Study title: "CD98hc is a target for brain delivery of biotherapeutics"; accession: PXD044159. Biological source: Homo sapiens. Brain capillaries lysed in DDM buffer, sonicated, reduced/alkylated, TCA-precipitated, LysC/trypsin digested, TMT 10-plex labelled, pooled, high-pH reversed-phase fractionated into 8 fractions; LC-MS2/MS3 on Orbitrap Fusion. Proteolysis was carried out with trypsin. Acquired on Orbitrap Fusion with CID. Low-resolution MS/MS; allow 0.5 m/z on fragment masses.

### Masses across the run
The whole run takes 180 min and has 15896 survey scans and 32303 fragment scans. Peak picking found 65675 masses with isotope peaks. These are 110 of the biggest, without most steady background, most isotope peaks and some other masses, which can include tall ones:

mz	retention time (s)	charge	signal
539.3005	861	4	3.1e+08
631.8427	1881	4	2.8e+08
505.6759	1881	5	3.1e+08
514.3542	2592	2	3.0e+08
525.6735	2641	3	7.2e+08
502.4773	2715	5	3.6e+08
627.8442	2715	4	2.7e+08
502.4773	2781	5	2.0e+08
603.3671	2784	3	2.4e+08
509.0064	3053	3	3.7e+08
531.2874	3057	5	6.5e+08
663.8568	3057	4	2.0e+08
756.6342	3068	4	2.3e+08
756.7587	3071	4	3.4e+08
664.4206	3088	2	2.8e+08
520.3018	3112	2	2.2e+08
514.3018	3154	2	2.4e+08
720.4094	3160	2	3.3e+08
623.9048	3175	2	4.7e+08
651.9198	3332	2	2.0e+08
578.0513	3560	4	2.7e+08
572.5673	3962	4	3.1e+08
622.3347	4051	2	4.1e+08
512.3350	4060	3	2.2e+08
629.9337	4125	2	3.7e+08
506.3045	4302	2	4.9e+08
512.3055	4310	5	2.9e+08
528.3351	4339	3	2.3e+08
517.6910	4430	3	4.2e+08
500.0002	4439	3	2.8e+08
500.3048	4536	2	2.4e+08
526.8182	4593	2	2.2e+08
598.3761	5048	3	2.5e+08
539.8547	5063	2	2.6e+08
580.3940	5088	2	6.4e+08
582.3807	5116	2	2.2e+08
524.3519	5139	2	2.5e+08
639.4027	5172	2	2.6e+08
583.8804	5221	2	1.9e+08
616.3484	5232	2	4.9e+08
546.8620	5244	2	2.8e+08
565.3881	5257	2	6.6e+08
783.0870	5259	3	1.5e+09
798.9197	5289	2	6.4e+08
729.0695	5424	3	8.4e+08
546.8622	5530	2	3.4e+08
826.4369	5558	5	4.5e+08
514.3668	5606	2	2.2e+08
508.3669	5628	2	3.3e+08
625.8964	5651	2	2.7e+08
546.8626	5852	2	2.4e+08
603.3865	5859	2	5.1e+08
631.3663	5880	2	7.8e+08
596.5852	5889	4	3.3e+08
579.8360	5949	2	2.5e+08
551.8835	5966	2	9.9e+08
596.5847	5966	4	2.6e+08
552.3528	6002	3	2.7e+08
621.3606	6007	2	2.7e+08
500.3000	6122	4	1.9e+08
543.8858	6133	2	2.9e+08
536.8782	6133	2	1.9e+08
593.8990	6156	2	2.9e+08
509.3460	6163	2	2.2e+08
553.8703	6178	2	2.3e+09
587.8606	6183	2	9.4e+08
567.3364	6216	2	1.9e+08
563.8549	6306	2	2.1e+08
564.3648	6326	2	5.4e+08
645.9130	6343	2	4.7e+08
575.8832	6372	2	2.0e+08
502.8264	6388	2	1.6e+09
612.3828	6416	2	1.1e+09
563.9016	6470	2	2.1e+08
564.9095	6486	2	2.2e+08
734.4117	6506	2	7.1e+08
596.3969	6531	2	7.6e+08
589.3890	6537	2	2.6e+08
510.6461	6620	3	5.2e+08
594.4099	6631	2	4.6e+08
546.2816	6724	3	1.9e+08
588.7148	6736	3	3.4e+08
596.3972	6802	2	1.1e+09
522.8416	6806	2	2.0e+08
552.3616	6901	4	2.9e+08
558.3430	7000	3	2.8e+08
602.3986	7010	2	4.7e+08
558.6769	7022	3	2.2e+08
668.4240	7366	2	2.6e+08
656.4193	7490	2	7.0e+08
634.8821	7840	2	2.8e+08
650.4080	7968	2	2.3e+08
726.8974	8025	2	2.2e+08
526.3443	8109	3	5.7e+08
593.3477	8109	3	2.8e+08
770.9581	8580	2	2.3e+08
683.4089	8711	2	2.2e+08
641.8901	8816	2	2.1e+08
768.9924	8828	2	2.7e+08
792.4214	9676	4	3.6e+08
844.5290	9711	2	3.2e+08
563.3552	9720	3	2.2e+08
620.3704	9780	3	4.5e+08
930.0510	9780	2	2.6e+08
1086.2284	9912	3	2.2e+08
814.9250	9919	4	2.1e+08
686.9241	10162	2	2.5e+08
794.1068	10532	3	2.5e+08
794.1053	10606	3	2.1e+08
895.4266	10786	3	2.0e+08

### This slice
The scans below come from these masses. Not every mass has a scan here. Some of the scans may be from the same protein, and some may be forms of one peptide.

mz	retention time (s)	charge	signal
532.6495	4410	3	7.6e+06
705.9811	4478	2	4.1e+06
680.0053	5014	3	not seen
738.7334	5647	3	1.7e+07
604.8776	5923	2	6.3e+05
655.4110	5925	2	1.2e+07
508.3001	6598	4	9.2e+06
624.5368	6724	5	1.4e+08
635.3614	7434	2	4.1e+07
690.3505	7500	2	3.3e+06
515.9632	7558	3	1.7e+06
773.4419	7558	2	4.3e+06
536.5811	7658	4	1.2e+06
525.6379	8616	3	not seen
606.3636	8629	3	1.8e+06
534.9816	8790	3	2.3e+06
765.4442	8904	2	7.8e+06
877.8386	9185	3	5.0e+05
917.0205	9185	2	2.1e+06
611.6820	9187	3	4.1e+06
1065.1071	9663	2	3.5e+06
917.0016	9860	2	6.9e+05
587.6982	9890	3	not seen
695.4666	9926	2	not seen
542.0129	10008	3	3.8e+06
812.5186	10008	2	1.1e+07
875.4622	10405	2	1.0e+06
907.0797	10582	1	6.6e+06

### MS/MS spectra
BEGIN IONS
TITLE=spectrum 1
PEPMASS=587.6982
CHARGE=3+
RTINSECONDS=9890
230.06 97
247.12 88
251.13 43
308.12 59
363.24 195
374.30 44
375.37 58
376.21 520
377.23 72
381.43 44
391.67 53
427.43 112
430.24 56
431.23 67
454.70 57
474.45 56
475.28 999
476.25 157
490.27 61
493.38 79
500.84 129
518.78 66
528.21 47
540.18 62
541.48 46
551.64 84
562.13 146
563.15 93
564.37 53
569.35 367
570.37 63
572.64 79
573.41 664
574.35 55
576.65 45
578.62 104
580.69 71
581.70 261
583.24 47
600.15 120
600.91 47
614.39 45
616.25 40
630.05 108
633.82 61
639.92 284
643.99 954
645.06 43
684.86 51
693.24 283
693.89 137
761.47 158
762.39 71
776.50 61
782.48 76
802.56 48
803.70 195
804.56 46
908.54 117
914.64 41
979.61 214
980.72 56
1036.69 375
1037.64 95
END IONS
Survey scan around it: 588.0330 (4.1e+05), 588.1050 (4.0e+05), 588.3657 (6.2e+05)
Best hit: (+229.16)-GLFTLFAGHLVK(+229.16) (prob. 99%)
Source protein: HEAT repeat-containing protein 1 (HEATR1, Q9H583)
What each peak is:
mz,ion
376.21,y1 +K(+229.16)
475.28,y2 +V
363.24,y4²⁺ +HL
782.48,y5 +G
427.43,y6²⁺ +A
500.84,y7²⁺ +F
761.47,b5
908.54,b6 +F
979.61,b7 +A
490.27,b7²⁺
1036.69,b8 +G
518.78,b8²⁺
643.99,b10²⁺ +HL
693.24,b11²⁺ +V
578.62,b9-H2O²⁺
581.70,precursor-H2O³⁺
377.23,y1 M+1
476.25,y2 M+1
762.39,b5 M+1
980.72,b7 M+1
1037.64,b8 M+1

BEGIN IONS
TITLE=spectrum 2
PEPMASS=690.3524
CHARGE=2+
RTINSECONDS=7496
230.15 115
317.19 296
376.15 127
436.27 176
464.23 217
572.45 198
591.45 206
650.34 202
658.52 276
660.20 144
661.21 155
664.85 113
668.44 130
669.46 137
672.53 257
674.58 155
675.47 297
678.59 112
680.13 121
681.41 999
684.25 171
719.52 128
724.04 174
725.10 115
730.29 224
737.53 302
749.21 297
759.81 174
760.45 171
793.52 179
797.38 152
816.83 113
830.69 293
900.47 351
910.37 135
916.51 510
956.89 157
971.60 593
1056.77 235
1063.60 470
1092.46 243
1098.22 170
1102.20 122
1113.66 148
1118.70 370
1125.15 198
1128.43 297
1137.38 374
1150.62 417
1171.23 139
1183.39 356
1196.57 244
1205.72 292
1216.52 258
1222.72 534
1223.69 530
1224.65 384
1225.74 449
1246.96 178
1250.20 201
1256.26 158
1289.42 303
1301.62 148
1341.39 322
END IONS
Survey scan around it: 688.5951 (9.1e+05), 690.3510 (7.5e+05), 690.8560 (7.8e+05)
Best hit: (+229.16)-SFWSYAFSR (prob. 99%)
Source protein: Equilibrative nucleobase transporter 1 (SLC43A3, Q8NBI5)
What each peak is:
mz,ion
916.51,y7
1063.60,y8 +F
317.19,b1 +(+229.16)-S
464.23,b2 +F
650.34,b3 +W
737.53,b4 +S
900.47,b5 +Y
971.60,b6 +A
1118.70,b7 +F
1205.72,b8 +S
719.52,b4-H2O
681.41,precursor-H2O²⁺

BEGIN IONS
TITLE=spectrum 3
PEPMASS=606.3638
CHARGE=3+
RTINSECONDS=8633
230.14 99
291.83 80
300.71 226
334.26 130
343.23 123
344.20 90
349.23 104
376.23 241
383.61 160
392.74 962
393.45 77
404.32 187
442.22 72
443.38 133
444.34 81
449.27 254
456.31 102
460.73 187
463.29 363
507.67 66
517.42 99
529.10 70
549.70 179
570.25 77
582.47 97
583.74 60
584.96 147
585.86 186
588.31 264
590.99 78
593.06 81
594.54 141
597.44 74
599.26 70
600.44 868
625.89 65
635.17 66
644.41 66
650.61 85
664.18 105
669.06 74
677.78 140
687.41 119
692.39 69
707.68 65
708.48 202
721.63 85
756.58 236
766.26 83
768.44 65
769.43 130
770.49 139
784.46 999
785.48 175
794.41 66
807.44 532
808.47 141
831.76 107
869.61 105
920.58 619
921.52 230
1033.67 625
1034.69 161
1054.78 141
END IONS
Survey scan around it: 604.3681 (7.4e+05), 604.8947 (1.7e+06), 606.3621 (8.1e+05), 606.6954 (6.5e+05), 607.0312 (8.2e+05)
Best hit: (+229.16)-LSMFVLLPSHSK(+229.16) (prob. 99%)
Source protein: Serpin B12 (SERPINB12, Q96P63)
What each peak is:
mz,ion
376.23,y1 +K(+229.16)
463.29,y2 +S
300.71,y3²⁺ +H
687.41,y4 +S
784.46,y5 +P
392.74,y5²⁺
449.27,y6²⁺ +L
343.23,b1 +(+229.16)-L
708.48,b4 +SMF
807.44,b5 +V
920.58,b6 +L
460.73,b6²⁺
1033.67,b7 +L
517.42,b7²⁺
677.78,b10²⁺ +PSH
721.63,b11²⁺ +S
669.06,b10-H2O²⁺
785.48,y5 M+1
808.47,b5 M+1
921.52,b6 M+1
1034.69,b7 M+1

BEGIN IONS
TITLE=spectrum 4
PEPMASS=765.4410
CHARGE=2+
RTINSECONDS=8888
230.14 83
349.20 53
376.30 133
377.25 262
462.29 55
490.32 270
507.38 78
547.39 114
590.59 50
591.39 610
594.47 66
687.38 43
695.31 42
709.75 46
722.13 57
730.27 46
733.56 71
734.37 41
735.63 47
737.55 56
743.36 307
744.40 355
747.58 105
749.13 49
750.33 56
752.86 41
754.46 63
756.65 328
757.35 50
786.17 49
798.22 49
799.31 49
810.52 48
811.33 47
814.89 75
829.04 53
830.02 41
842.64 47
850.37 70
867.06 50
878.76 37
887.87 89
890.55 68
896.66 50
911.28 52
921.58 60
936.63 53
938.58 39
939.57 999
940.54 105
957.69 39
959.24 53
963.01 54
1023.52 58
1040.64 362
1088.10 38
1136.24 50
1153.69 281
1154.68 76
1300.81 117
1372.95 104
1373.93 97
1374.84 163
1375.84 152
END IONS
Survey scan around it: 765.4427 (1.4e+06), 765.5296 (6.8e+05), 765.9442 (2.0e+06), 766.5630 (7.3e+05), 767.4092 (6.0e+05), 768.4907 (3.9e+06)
Best hit: (+229.16)-FLTPFTSMK(+229.16) (prob. 99%)
Source protein: Inter-alpha-trypsin inhibitor heavy chain H5 (ITIH5, Q86UX2)
What each peak is:
mz,ion
376.30,y1 +K(+229.16)
507.38,y2 +M
594.47,y3 +S
842.64,y5 +FT
939.57,y6 +P
1040.64,y7 +T
1153.69,y8 +L
377.25,b1 +(+229.16)-F
490.32,b2 +L
591.39,b3 +T
936.63,b6 +PFT
1154.68,b8 +SM
921.58,y6-H2O
349.20,a1
462.29,a2
756.65,precursor-H2O²⁺
940.54,y6 M+1

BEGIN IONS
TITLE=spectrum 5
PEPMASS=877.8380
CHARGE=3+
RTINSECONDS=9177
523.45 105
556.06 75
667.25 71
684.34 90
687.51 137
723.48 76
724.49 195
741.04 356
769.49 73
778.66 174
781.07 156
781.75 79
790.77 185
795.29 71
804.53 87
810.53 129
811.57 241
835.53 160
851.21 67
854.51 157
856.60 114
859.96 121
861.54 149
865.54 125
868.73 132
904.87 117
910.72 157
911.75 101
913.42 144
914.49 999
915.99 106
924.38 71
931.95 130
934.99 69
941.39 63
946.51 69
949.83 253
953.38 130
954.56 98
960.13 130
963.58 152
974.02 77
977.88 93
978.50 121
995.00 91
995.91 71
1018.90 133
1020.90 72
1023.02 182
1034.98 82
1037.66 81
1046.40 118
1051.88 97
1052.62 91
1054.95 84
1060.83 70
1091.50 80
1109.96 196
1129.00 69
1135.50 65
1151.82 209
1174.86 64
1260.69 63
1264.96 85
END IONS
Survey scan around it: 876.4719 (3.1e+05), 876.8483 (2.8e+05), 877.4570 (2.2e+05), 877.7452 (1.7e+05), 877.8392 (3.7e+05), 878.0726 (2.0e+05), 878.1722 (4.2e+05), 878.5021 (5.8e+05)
Best hit: (+229.16)-LFVASNQGALHIVQLSGGSFK(+229.16) (prob. 99%)
Source protein: U3 small nucleolar RNA-associated protein 4 homolog (UTP4, Q969X6)
What each peak is:
mz,ion
523.45,y2 +FK(+229.16)
724.49,y5 +GGS
811.57,y6 +S
1052.62,y8 +QL
1151.82,y9 +V
1264.96,y10 +I
861.54,b6
684.34,b11²⁺
741.04,b12²⁺ +I
790.77,b13²⁺ +V
854.51,b14²⁺ +Q
1129.00,b20²⁺

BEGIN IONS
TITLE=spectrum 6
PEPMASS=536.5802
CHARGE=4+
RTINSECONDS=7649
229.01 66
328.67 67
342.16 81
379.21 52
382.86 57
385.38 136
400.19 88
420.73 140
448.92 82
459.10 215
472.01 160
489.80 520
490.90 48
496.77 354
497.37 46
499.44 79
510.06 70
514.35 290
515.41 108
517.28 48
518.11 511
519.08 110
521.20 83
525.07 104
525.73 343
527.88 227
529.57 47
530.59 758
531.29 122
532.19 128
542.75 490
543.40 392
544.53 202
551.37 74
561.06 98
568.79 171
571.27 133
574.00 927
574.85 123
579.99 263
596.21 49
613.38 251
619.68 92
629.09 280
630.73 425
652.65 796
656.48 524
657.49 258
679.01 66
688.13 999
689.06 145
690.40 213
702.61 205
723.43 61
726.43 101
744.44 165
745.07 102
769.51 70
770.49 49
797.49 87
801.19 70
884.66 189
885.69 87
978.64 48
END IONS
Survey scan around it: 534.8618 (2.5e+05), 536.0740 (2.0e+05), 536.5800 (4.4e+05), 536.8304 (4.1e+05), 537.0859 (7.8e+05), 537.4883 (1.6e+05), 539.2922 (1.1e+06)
Best hit: (+229.16)-SLILLDLSYNHLRK(+229.16) (prob. 99%)
Source protein: Fibromodulin (FMOD, Q06828)
What each peak is:
mz,ion
448.92,y5²⁺
530.59,y6²⁺ +Y
574.00,y7²⁺ +S
630.73,y8²⁺ +L
420.73,y8³⁺
688.13,y9²⁺ +D
459.10,y9³⁺
744.44,y10²⁺ +L
496.77,y10³⁺
801.19,y11²⁺ +L
543.40,b3 +(+229.16)-SLI
656.48,b4 +L
769.51,b5 +L
499.44,b7²⁺ +DL
542.75,b8²⁺ +S
514.35,y2-H2O
679.01,y9-H2O²⁺
797.49,b12-H2O²⁺
884.66,b6 or b13²⁺
657.49,b4 M+1

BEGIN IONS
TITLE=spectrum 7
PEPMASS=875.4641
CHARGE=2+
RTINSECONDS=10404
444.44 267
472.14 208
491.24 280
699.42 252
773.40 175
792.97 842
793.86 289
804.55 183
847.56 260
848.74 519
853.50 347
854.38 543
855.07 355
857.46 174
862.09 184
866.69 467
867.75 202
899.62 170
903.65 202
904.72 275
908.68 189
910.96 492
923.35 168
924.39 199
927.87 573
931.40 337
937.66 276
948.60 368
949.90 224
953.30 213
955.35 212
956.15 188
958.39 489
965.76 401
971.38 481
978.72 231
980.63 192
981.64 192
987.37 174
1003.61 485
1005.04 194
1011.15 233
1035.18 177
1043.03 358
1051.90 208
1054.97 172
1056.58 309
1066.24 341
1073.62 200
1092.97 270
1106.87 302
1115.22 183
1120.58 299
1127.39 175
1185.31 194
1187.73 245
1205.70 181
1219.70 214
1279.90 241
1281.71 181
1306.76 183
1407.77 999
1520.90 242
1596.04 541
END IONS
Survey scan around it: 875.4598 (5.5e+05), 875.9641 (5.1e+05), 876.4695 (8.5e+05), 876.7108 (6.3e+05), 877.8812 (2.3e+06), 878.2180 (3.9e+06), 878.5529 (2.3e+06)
Best hit: (+229.16)-ITSVC(+57.02)NFFTYIR (prob. 90%)
Source protein: Rab-3A-interacting protein (RAB3IP, Q96QF0)
What each peak is:
mz,ion
699.42,y5
1120.58,y8 +C(+57.02)NF
1219.70,y9 +V
1306.76,y10 +S
1407.77,y11 +T
444.44,b2 +(+229.16)-IT
904.72,b6
1281.71,b9-H2O
866.69,precursor-H2O²⁺

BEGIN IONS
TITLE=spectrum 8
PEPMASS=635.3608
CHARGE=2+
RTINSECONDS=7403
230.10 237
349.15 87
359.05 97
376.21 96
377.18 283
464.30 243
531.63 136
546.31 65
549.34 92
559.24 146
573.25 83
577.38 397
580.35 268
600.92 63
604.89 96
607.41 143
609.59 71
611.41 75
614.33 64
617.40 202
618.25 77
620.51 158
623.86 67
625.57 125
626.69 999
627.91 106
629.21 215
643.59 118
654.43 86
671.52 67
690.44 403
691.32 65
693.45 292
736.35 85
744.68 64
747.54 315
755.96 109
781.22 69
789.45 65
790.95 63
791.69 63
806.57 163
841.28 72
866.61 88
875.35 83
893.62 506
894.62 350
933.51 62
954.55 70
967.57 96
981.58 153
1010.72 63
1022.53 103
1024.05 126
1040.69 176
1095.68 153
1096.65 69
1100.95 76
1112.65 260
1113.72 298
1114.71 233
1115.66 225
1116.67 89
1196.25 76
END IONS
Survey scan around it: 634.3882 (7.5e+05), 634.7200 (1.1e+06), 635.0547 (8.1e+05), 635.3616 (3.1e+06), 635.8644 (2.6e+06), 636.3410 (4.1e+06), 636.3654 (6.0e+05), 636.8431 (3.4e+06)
Best hit: (+229.16)-FSIIGFSNR (prob. 99%)
Source protein: Inter-alpha-trypsin inhibitor heavy chain H5 (ITIH5, Q86UX2)
What each peak is:
mz,ion
376.21,y3 +SNR
580.35,y5 +GF
693.45,y6 +I
806.57,y7 +I
893.62,y8 +S
377.18,b1 +(+229.16)-F
464.30,b2 +S
577.38,b3 +I
690.44,b4 +I
747.54,b5 +G
981.58,b7 +FS
1095.68,b8 +N
789.45,y7-NH3
549.34,a3
866.61,a6
626.69,precursor-H2O²⁺
691.32,b4 M+1
1096.65,b8 M+1

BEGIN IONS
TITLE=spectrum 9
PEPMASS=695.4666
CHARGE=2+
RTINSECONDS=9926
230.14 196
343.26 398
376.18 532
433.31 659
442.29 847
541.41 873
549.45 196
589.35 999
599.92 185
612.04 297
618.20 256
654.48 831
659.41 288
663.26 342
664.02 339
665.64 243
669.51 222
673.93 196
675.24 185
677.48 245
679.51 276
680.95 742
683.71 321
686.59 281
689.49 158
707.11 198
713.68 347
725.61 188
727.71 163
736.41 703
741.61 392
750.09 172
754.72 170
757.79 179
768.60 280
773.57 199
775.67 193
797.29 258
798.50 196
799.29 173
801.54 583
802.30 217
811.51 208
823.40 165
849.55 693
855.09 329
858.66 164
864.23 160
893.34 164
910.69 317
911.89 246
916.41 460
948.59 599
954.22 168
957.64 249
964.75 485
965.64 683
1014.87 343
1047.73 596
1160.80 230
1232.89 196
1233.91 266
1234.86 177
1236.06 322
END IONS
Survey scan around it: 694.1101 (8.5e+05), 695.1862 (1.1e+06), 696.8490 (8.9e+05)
Best hit: (+229.16)-LVVLFGVGK(+229.16) (prob. 99%)
Source protein: Mediator of RNA polymerase II transcription subunit 12 (MED12, Q93074)
What each peak is:
mz,ion
376.18,y1 +K(+229.16)
433.31,y2 +G
589.35,y4 +GV
736.41,y5 +F
849.55,y6 +L
948.59,y7 +V
1047.73,y8 +V
343.26,b1 +(+229.16)-L
442.29,b2 +V
541.41,b3 +V
654.48,b4 +L
801.54,b5 +F
858.66,b6 +G
957.64,b7 +V
773.57,a5
686.59,precursor-H2O²⁺

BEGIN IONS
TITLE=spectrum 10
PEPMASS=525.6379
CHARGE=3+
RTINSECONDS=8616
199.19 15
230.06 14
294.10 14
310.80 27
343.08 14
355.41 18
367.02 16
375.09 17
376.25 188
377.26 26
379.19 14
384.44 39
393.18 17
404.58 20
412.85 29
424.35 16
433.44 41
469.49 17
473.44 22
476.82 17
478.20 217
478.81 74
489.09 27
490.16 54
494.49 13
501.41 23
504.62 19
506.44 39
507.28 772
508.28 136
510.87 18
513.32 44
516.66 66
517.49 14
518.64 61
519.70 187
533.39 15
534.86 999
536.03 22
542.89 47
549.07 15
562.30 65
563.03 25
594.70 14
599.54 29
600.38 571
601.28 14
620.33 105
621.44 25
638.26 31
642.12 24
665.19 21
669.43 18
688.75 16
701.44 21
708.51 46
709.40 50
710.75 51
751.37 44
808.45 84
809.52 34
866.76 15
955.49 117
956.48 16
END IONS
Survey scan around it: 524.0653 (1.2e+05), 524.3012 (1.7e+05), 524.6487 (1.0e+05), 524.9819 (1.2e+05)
Best hit: (+229.16)-YSSAIGFLMK(+229.16) (prob. 99%)
Source protein: Cell surface hyaluronidase CEMIP2 (CEMIP2, Q9UHN6)
What each peak is:
mz,ion
376.25,y1 +K(+229.16)
507.28,y2 +M
620.33,y3 +L
412.85,y5²⁺ +GF
638.26,b4
751.37,b5 +I
808.45,b6 +G
955.49,b7 +F
478.20,b7²⁺
534.86,b8²⁺ +L
600.38,b9²⁺ +M
519.70,precursor-H2O³⁺
377.26,y1 M+1
508.28,y2 M+1
621.44,y3 M+1
809.52,b6 M+1
956.48,b7 M+1

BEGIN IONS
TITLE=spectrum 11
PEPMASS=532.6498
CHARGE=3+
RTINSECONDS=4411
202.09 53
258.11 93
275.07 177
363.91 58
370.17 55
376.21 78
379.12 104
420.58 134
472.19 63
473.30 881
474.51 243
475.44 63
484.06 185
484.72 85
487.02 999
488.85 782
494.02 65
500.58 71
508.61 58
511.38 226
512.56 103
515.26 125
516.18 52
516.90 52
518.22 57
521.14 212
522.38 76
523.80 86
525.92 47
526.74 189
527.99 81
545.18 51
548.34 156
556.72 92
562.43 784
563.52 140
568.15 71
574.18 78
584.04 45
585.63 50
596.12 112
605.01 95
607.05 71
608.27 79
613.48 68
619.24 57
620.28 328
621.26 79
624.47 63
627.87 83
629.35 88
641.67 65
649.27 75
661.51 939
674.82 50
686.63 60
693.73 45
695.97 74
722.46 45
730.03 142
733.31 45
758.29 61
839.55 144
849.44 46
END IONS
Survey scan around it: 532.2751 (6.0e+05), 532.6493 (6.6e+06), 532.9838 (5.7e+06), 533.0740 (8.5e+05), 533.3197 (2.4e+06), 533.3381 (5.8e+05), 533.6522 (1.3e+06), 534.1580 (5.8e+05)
Best hit: HHLQIPIHFPK(+229.16) (prob. 99%)
Source protein: Glutathione S-transferase kappa 1 (GSTK1, Q9Y2Q3)
What each peak is:
mz,ion
376.21,y1 +K(+229.16)
473.30,y2 +P
620.28,y3 +F
379.12,y4²⁺ +H
484.72,y6²⁺ +PI
605.01,y8²⁺ +QI
661.51,y9²⁺ +L
730.03,y10²⁺ +H
487.02,y10³⁺
275.07,b2 +HH
629.35,b5 +LQI
839.55,b7 +PI
420.58,b7²⁺
488.85,b8²⁺ +H
562.43,b9²⁺ +F
370.17,b3-H2O
526.74,precursor-H2O³⁺
621.26,y3 M+1

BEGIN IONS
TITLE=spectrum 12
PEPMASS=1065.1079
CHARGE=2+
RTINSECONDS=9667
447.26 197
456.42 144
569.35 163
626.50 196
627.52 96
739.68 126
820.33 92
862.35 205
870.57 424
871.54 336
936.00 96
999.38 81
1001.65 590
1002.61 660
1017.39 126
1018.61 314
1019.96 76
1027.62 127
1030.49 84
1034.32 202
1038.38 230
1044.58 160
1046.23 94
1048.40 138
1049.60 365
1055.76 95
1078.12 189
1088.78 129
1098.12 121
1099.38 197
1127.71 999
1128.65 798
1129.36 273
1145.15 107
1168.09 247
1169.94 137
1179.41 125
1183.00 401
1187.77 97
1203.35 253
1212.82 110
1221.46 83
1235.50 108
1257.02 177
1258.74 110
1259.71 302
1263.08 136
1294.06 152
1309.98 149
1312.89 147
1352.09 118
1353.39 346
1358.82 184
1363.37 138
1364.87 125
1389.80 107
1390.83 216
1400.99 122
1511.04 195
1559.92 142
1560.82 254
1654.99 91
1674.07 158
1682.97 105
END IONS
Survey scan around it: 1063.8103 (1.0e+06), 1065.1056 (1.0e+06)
Best hit: (+229.16)-LILGLMMPPAHYDAK(+229.16) via the M+1 peak (prob. 99%)
Source protein: Annexin A6 (ANXA6, P08133)
What each peak is:
mz,ion
447.26,y2 +AK(+229.16)
862.35,y5 +HYD
1030.49,y7 +PA
1127.71,y8 +P
1258.74,y9 +M
1389.80,y10 +M
1559.92,y12 +GL
456.42,b2 +(+229.16)-LI
569.35,b3 +L
626.50,b4 +G
739.68,b5 +L
870.57,b6 +M
1001.65,b7 +M
1055.76,precursor-H2O²⁺
627.52,b4 M+1
1128.65,y8 M+1

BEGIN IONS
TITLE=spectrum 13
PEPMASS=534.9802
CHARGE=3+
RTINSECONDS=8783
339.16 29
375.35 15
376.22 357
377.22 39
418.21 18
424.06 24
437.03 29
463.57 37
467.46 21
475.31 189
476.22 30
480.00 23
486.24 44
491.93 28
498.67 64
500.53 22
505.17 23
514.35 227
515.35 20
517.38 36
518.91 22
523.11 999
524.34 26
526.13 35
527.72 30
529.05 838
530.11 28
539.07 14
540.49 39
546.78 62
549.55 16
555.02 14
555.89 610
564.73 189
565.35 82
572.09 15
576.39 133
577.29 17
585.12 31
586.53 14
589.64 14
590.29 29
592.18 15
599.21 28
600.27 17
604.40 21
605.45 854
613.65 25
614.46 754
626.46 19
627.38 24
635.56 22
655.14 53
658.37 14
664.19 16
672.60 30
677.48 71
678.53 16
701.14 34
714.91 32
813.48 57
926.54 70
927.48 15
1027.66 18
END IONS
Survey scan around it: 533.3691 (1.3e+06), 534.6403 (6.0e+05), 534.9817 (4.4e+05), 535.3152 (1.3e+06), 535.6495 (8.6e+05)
Best hit: (+229.16)-YSFWLTTVK(+229.16) (prob. 99%)
Source protein: Collagen alpha-4(IV) chain (COL4A4, P53420)
What each peak is:
mz,ion
376.22,y1 +K(+229.16)
475.31,y2 +V
576.39,y3 +T
677.48,y4 +T
627.38,b3 +(+229.16)-YSF
813.48,b4 +W
926.54,b5 +L
514.35,b6²⁺ +T
564.73,b7²⁺ +T
614.46,b8²⁺ +V
555.89,b7-H2O²⁺
605.45,b8-H2O²⁺
529.05,precursor-H2O³⁺
377.22,y1 M+1
476.22,y2 M+1
577.29,y3 M+1
678.53,y4 M+1
927.48,b5 M+1

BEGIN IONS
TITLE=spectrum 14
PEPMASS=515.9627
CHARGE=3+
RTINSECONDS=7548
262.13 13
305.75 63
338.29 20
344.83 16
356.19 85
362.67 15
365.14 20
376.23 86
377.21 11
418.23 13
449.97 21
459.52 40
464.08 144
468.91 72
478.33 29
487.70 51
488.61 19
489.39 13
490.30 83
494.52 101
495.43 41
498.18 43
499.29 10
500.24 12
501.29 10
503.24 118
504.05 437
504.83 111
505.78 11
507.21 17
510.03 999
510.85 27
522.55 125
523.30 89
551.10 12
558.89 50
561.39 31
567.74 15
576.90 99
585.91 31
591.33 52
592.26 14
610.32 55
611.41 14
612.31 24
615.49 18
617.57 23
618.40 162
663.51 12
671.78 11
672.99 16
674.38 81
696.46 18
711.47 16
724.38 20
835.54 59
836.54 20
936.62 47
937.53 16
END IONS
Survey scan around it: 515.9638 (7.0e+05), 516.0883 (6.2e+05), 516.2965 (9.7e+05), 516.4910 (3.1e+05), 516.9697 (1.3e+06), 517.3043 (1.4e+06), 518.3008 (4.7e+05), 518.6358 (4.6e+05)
Relative to scan 4, this peptide measures about 16.00 Da heavier. The peaks in common include scan 4's b2, b3, b6 and y1. Moved by the same mass: that scan's y2 to 523.30, y3 to 610.32.
Best hit: (+229.16)-FLTPFTSM(+15.99)K(+229.16) (prob. 99%)
Source protein: Inter-alpha-trypsin inhibitor heavy chain H5 (ITIH5, Q86UX2)
What each peak is:
mz,ion
376.23,y1 +K(+229.16)
523.30,y2 +M(+15.99)
610.32,y3 +S
305.75,y3²⁺
356.19,y4²⁺ +T
478.33,y6²⁺ +PF
490.30,b2 +(+229.16)-FL
591.33,b3 +T
835.54,b5 +PF
936.62,b6 +T
468.91,b6²⁺
503.24,b7-H2O²⁺
576.90,b8-H2O²⁺ or y8-NH3²⁺
510.03,precursor-H2O³⁺
592.26,b3 M+1
611.41,y3 M+1
836.54,b5 M+1
937.53,b6 M+1

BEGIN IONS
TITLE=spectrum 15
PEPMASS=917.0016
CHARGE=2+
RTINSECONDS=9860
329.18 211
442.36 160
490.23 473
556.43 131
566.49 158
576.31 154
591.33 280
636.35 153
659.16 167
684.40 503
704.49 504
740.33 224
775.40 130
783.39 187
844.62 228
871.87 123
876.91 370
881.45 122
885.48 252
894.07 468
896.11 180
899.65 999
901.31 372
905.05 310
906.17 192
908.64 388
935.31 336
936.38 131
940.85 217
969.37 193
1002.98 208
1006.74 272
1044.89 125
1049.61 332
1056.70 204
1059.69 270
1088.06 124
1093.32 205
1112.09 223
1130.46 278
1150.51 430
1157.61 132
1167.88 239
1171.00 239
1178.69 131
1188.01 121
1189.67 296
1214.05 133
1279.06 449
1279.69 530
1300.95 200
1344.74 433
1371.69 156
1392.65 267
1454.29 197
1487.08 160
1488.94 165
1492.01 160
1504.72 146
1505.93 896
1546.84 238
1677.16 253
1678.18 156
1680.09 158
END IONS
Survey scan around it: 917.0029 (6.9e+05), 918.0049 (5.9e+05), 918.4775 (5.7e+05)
Best hit: (+229.16)-VLIETLC(+57.02)ALGAQC(+57.02)R (prob. 99%)
Source protein: S-adenosylhomocysteine hydrolase-like protein 1 (AHCYL1, O43865)
What each peak is:
mz,ion
591.33,y5
704.49,y6 +L
775.40,y7 +A
935.31,y8 +C(+57.02)
1504.72,y13
329.18,b1 +(+229.16)-V
442.36,b2 +L
684.40,b4 +IE
936.38,y8 M+1

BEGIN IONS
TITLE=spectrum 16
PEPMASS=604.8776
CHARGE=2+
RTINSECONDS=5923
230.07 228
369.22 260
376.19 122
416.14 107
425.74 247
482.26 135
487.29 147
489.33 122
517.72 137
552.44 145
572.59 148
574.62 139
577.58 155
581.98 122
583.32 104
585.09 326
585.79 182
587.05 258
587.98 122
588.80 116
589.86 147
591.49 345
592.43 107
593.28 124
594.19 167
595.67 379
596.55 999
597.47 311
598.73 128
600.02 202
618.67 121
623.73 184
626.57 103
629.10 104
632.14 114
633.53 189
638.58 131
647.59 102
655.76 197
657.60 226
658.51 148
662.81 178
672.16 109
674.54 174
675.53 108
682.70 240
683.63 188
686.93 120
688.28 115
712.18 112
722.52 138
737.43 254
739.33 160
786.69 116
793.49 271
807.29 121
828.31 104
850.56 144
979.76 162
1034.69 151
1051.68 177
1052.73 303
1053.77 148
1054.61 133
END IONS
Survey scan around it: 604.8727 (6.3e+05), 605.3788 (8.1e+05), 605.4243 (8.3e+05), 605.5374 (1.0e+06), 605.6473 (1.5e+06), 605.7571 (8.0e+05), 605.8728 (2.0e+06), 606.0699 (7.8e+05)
Best hit: (+229.16)-WALHILAR (prob. 99%)
Source protein: Importin-7 (IPO7, O95373)
What each peak is:
mz,ion
722.52,y6
793.49,y7 +A
416.14,b1 +(+229.16)-W
487.29,b2 +A
737.43,b4 +LH
850.56,b5 +I
1034.69,b7 +LA
595.67,precursor-H2O²⁺

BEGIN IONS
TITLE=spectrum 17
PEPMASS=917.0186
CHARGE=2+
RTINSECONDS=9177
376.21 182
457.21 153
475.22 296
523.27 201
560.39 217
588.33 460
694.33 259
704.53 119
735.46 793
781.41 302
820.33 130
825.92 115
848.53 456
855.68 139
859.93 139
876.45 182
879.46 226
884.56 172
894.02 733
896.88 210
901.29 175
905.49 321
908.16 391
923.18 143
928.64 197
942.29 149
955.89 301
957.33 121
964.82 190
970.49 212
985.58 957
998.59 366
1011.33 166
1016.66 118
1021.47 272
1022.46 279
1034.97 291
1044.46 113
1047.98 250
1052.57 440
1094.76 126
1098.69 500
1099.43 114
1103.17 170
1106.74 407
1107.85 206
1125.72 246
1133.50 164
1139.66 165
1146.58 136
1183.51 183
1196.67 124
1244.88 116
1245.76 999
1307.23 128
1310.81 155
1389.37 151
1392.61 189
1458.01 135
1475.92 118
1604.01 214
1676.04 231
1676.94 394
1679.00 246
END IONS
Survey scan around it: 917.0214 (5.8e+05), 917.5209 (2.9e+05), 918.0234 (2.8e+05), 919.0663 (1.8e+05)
Best hit: (+229.16)-GSTIFLGFSGNFK(+229.16) (prob. 99%)
Source protein: Cell surface hyaluronidase CEMIP2 (CEMIP2, Q9UHN6)
What each peak is:
mz,ion
376.21,y1 +K(+229.16)
523.27,y2 +F
694.33,y4 +GN
781.41,y5 +S
928.64,y6 +F
985.58,y7 +G
1098.69,y8 +L
1245.76,y9 +F
475.22,b3 +(+229.16)-GST
588.33,b4 +I
735.46,b5 +F
848.53,b6 +L
905.49,b7 +G
1052.57,b8 +F
1139.66,b9 +S
1196.67,b10 +G
1310.81,b11 +N
457.21,b3-H2O
560.39,a4
908.16,precursor-H2O²⁺

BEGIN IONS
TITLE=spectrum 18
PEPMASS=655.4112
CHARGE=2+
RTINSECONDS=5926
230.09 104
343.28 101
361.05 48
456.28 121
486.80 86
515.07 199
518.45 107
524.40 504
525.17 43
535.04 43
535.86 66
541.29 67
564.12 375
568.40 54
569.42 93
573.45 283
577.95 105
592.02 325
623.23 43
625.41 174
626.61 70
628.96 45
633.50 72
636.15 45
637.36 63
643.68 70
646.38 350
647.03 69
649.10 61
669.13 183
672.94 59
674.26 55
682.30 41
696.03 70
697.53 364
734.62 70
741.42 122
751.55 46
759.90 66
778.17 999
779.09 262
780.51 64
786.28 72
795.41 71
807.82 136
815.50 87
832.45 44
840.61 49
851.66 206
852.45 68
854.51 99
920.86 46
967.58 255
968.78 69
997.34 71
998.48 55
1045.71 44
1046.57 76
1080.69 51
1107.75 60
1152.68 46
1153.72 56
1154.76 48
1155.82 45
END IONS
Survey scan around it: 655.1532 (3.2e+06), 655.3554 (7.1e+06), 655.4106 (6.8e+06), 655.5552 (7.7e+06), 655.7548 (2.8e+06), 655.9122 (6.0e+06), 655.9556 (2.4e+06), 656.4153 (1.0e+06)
Best hit: (+229.16)-ILISLATGHR (prob. 99%)
Source protein: Annexin A6 (ANXA6, P08133)
What each peak is:
mz,ion
541.29,y5
741.42,y7 +SL
854.51,y8 +I
967.58,y9 +L
343.28,b1 +(+229.16)-I
456.28,b2 +L
569.42,b3 +I
840.61,b6 +SLA
637.36,y6-NH3
751.55,b5-H2O
1107.75,a9
646.38,precursor-H2O²⁺

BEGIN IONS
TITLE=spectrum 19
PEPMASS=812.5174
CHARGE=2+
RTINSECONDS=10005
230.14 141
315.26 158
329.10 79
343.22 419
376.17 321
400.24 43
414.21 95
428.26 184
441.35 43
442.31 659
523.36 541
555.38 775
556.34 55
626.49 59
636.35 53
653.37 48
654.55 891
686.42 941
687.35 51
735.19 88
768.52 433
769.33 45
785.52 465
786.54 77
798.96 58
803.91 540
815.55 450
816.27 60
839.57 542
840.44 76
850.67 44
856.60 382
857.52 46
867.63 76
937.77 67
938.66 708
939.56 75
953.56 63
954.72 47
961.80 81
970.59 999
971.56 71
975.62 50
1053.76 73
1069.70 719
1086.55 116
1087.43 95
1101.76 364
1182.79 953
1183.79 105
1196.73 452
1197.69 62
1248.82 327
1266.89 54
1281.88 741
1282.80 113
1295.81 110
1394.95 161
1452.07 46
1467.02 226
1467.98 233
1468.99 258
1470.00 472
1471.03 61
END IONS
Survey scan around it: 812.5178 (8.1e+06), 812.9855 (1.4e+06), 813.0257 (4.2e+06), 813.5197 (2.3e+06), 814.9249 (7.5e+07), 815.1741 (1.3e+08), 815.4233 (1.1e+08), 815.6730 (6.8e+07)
Best hit: (+229.16)-LVLVNAVYFK(+229.16) (prob. 99%)
Source protein: Glia-derived nexin (SERPINE2, P07093) (or a close relative)
What each peak is:
mz,ion
376.17,y1 +K(+229.16)
523.36,y2 +F
686.42,y3 +Y
785.52,y4 +V
856.60,y5 +A
970.59,y6 +N
1069.70,y7 +V
1182.79,y8 +L
1281.88,y9 +V
343.22,b1 +(+229.16)-L
442.31,b2 +V
555.38,b3 +L
654.55,b4 +V
768.52,b5 +N
839.57,b6 +A
938.66,b7 +V
1101.76,b8 +Y
1248.82,b9 +F
953.56,y6-NH3
636.35,b4-H2O
315.26,a1
414.21,a2
626.49,a4
803.91,precursor-H2O²⁺
556.34,b3 M+1
687.35,y3 M+1
769.33,b5 M+1
786.54,y4 M+1
840.44,b6 M+1
857.52,y5 M+1
939.56,b7 M+1
954.72,y6-NH3 M+1
971.56,y6 M+1
1183.79,y8 M+1
1282.80,y9 M+1

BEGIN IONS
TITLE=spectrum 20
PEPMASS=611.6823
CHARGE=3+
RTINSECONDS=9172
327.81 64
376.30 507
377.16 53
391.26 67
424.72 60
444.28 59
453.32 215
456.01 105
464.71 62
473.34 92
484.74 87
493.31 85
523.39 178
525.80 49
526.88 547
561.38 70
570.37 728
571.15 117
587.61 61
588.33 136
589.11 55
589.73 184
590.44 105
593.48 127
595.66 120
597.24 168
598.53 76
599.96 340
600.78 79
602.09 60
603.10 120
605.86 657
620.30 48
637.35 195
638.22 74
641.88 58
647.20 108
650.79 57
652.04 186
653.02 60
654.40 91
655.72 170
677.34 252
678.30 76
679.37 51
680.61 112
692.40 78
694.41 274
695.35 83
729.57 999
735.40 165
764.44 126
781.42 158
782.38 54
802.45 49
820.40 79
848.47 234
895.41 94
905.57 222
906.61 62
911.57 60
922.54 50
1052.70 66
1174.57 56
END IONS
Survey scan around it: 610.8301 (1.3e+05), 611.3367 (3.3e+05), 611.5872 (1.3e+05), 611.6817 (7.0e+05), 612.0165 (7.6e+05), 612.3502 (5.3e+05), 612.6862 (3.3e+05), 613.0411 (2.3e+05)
Same neutral mass as scan 17, at another charge and at about the same time. Shared peaks include scan 17's b5, b6, b7, b8, y1, y2, y4 and y5.
Best hit: (+229.16)-GSTIFLGFSGNFK(+229.16) (prob. 99%)
Source protein: Cell surface hyaluronidase CEMIP2 (CEMIP2, Q9UHN6)
What each peak is:
mz,ion
376.30,y1 +K(+229.16)
523.39,y2 +F
637.35,y3 +N
694.41,y4 +G
781.42,y5 +S
391.26,y5²⁺
464.71,y6²⁺ +F
493.31,y7²⁺ +G
588.33,b4
735.40,b5 +F
848.47,b6 +L
424.72,b6²⁺
905.57,b7 +G
453.32,b7²⁺
1052.70,b8 +F
526.88,b8²⁺
655.72,b11²⁺ +SGN
729.57,b12²⁺ +F
620.30,y3-NH3
677.34,y4-NH3
764.44,y5-NH3
444.28,b7-H2O²⁺
561.38,b9-H2O²⁺
484.74,y7-NH3²⁺ or y7-H2O²⁺
570.37,b9²⁺ or b4-H2O
605.86,precursor-H2O³⁺
377.16,y1 M+1
638.22,y3 M+1
678.30,y4-NH3 M+1
695.35,y4 M+1
782.38,y5 M+1
906.61,b7 M+1

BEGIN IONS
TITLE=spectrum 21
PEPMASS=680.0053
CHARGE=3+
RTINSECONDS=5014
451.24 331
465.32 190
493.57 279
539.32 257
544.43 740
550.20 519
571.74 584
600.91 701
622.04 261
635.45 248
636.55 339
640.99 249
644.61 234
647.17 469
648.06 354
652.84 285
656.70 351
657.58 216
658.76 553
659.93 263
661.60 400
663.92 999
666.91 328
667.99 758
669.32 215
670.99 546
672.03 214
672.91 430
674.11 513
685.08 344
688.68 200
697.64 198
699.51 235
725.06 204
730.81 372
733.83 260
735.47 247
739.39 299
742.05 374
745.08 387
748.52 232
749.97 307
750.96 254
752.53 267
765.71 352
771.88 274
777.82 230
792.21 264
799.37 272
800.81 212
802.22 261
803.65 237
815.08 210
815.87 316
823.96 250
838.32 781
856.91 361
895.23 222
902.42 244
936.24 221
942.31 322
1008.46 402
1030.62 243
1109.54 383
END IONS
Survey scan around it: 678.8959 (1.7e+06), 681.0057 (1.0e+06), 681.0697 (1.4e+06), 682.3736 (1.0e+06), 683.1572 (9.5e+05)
Best hit: (+229.16)-RMPAMLTGLC(+57.02)QGC(+57.02)GTR (prob. 90%)
Source protein: Cell surface hyaluronidase CEMIP2 (CEMIP2, Q9UHN6)
What each peak is:
mz,ion
550.20,y5
838.32,y7 +C(+57.02)Q
1008.46,y9 +GL
1109.54,y10 +T
465.32,b6²⁺
1030.62,b7 +T
544.43,b8²⁺ +G
600.91,b9²⁺ +L
745.08,b11²⁺ +C(+57.02)Q
799.37,b5-NH3
674.11,precursor-H2O³⁺

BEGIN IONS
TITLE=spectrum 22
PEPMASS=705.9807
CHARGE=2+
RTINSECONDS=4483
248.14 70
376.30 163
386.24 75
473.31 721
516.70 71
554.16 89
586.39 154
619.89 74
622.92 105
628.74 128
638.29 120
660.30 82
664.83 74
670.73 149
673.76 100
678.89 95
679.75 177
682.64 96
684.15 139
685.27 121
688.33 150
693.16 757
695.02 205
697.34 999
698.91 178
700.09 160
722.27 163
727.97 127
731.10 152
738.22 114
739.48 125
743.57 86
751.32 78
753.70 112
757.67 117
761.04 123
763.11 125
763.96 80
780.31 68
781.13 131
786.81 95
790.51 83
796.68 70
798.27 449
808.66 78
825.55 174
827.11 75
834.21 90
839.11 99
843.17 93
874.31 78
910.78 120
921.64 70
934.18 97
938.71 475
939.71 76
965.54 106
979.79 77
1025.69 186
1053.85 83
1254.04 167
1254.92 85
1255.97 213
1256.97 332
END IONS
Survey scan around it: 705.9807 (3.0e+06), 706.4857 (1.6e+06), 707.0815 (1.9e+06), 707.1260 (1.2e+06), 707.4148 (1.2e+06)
Best hit: (+229.16)-RVQVILPK(+229.16) (prob. 95%)
Source protein: Glia-derived nexin (SERPINE2, P07093)
What each peak is:
mz,ion
376.30,y1 +K(+229.16)
473.31,y2 +P
586.39,y3 +L
1025.69,y7
386.24,b1 +(+229.16)-R
825.55,b5
938.71,b6 +L
808.66,b5-NH3
921.64,b6-NH3
697.34,precursor-H2O²⁺
939.71,b6 M+1

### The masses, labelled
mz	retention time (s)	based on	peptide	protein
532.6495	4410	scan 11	HHLQIPIHFPK(+229.16)	GSTK1
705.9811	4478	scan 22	(+229.16)-RVQVILPK(+229.16)	SERPINE2
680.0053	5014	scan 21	(+229.16)-RMPAMLTGLC(+57.02)QGC(+57.02)GTR	CEMIP2
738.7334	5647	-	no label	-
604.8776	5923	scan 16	(+229.16)-WALHILAR	IPO7
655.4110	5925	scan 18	(+229.16)-ILISLATGHR	ANXA6
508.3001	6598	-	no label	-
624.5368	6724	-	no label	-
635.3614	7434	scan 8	(+229.16)-FSIIGFSNR	ITIH5
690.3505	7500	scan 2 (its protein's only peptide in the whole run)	(+229.16)-SFWSYAFSR	SLC43A3 (rests on one peptide)
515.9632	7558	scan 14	(+229.16)-FLTPFTSM(+15.99)K(+229.16)	ITIH5
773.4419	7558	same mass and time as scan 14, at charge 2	(+229.16)-FLTPFTSM(+15.99)K(+229.16)	ITIH5
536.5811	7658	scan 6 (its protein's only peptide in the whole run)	(+229.16)-SLILLDLSYNHLRK(+229.16)	FMOD (rests on one peptide)
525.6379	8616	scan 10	(+229.16)-YSSAIGFLMK(+229.16)	CEMIP2
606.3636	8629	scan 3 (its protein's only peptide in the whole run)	(+229.16)-LSMFVLLPSHSK(+229.16)	SERPINB12 (rests on one peptide)
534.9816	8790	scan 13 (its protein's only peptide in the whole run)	(+229.16)-YSFWLTTVK(+229.16)	COL4A4 (rests on one peptide)
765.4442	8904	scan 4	(+229.16)-FLTPFTSMK(+229.16)	ITIH5
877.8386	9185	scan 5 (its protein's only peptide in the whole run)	(+229.16)-LFVASNQGALHIVQLSGGSFK(+229.16)	UTP4 (rests on one peptide)
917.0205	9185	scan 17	(+229.16)-GSTIFLGFSGNFK(+229.16)	CEMIP2
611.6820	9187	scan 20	(+229.16)-GSTIFLGFSGNFK(+229.16)	CEMIP2
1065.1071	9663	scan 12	(+229.16)-LILGLMMPPAHYDAK(+229.16) via the M+1 peak	ANXA6
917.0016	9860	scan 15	(+229.16)-VLIETLC(+57.02)ALGAQC(+57.02)R	AHCYL1
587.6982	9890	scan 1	(+229.16)-GLFTLFAGHLVK(+229.16)	HEATR1
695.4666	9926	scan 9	(+229.16)-LVVLFGVGK(+229.16)	MED12
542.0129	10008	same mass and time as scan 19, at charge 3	(+229.16)-LVLVNAVYFK(+229.16)	SERPINE2 (or a close relative)
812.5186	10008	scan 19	(+229.16)-LVLVNAVYFK(+229.16)	SERPINE2 (or a close relative)
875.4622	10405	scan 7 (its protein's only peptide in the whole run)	(+229.16)-ITSVC(+57.02)NFFTYIR	RAB3IP (rests on one peptide)
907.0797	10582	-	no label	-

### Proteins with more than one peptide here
- Scans 4, 8 and 14: 2 peptides of Inter-alpha-trypsin inhibitor heavy chain H5 (ITIH5, Q86UX2). These scans cover residues 331-339 and 614-622 of its 942 residues.
- Scans 10, 17, 20 and 21: 3 peptides of Cell surface hyaluronidase CEMIP2 (CEMIP2, Q9UHN6). These scans cover residues 895-904, 1183-1198 and 1319-1331 of its 1383 residues.
- Scans 12 and 18: 2 peptides of Annexin A6 (ANXA6, P08133). These scans cover residues 428-442 and 500-509 of its 673 residues.
- Scans 19 and 22: 2 peptides of Glia-derived nexin (SERPINE2, P07093). These scans cover residues 181-190 and 288-295 of its 398 residues. 1 of the peptides could also come from a close relative.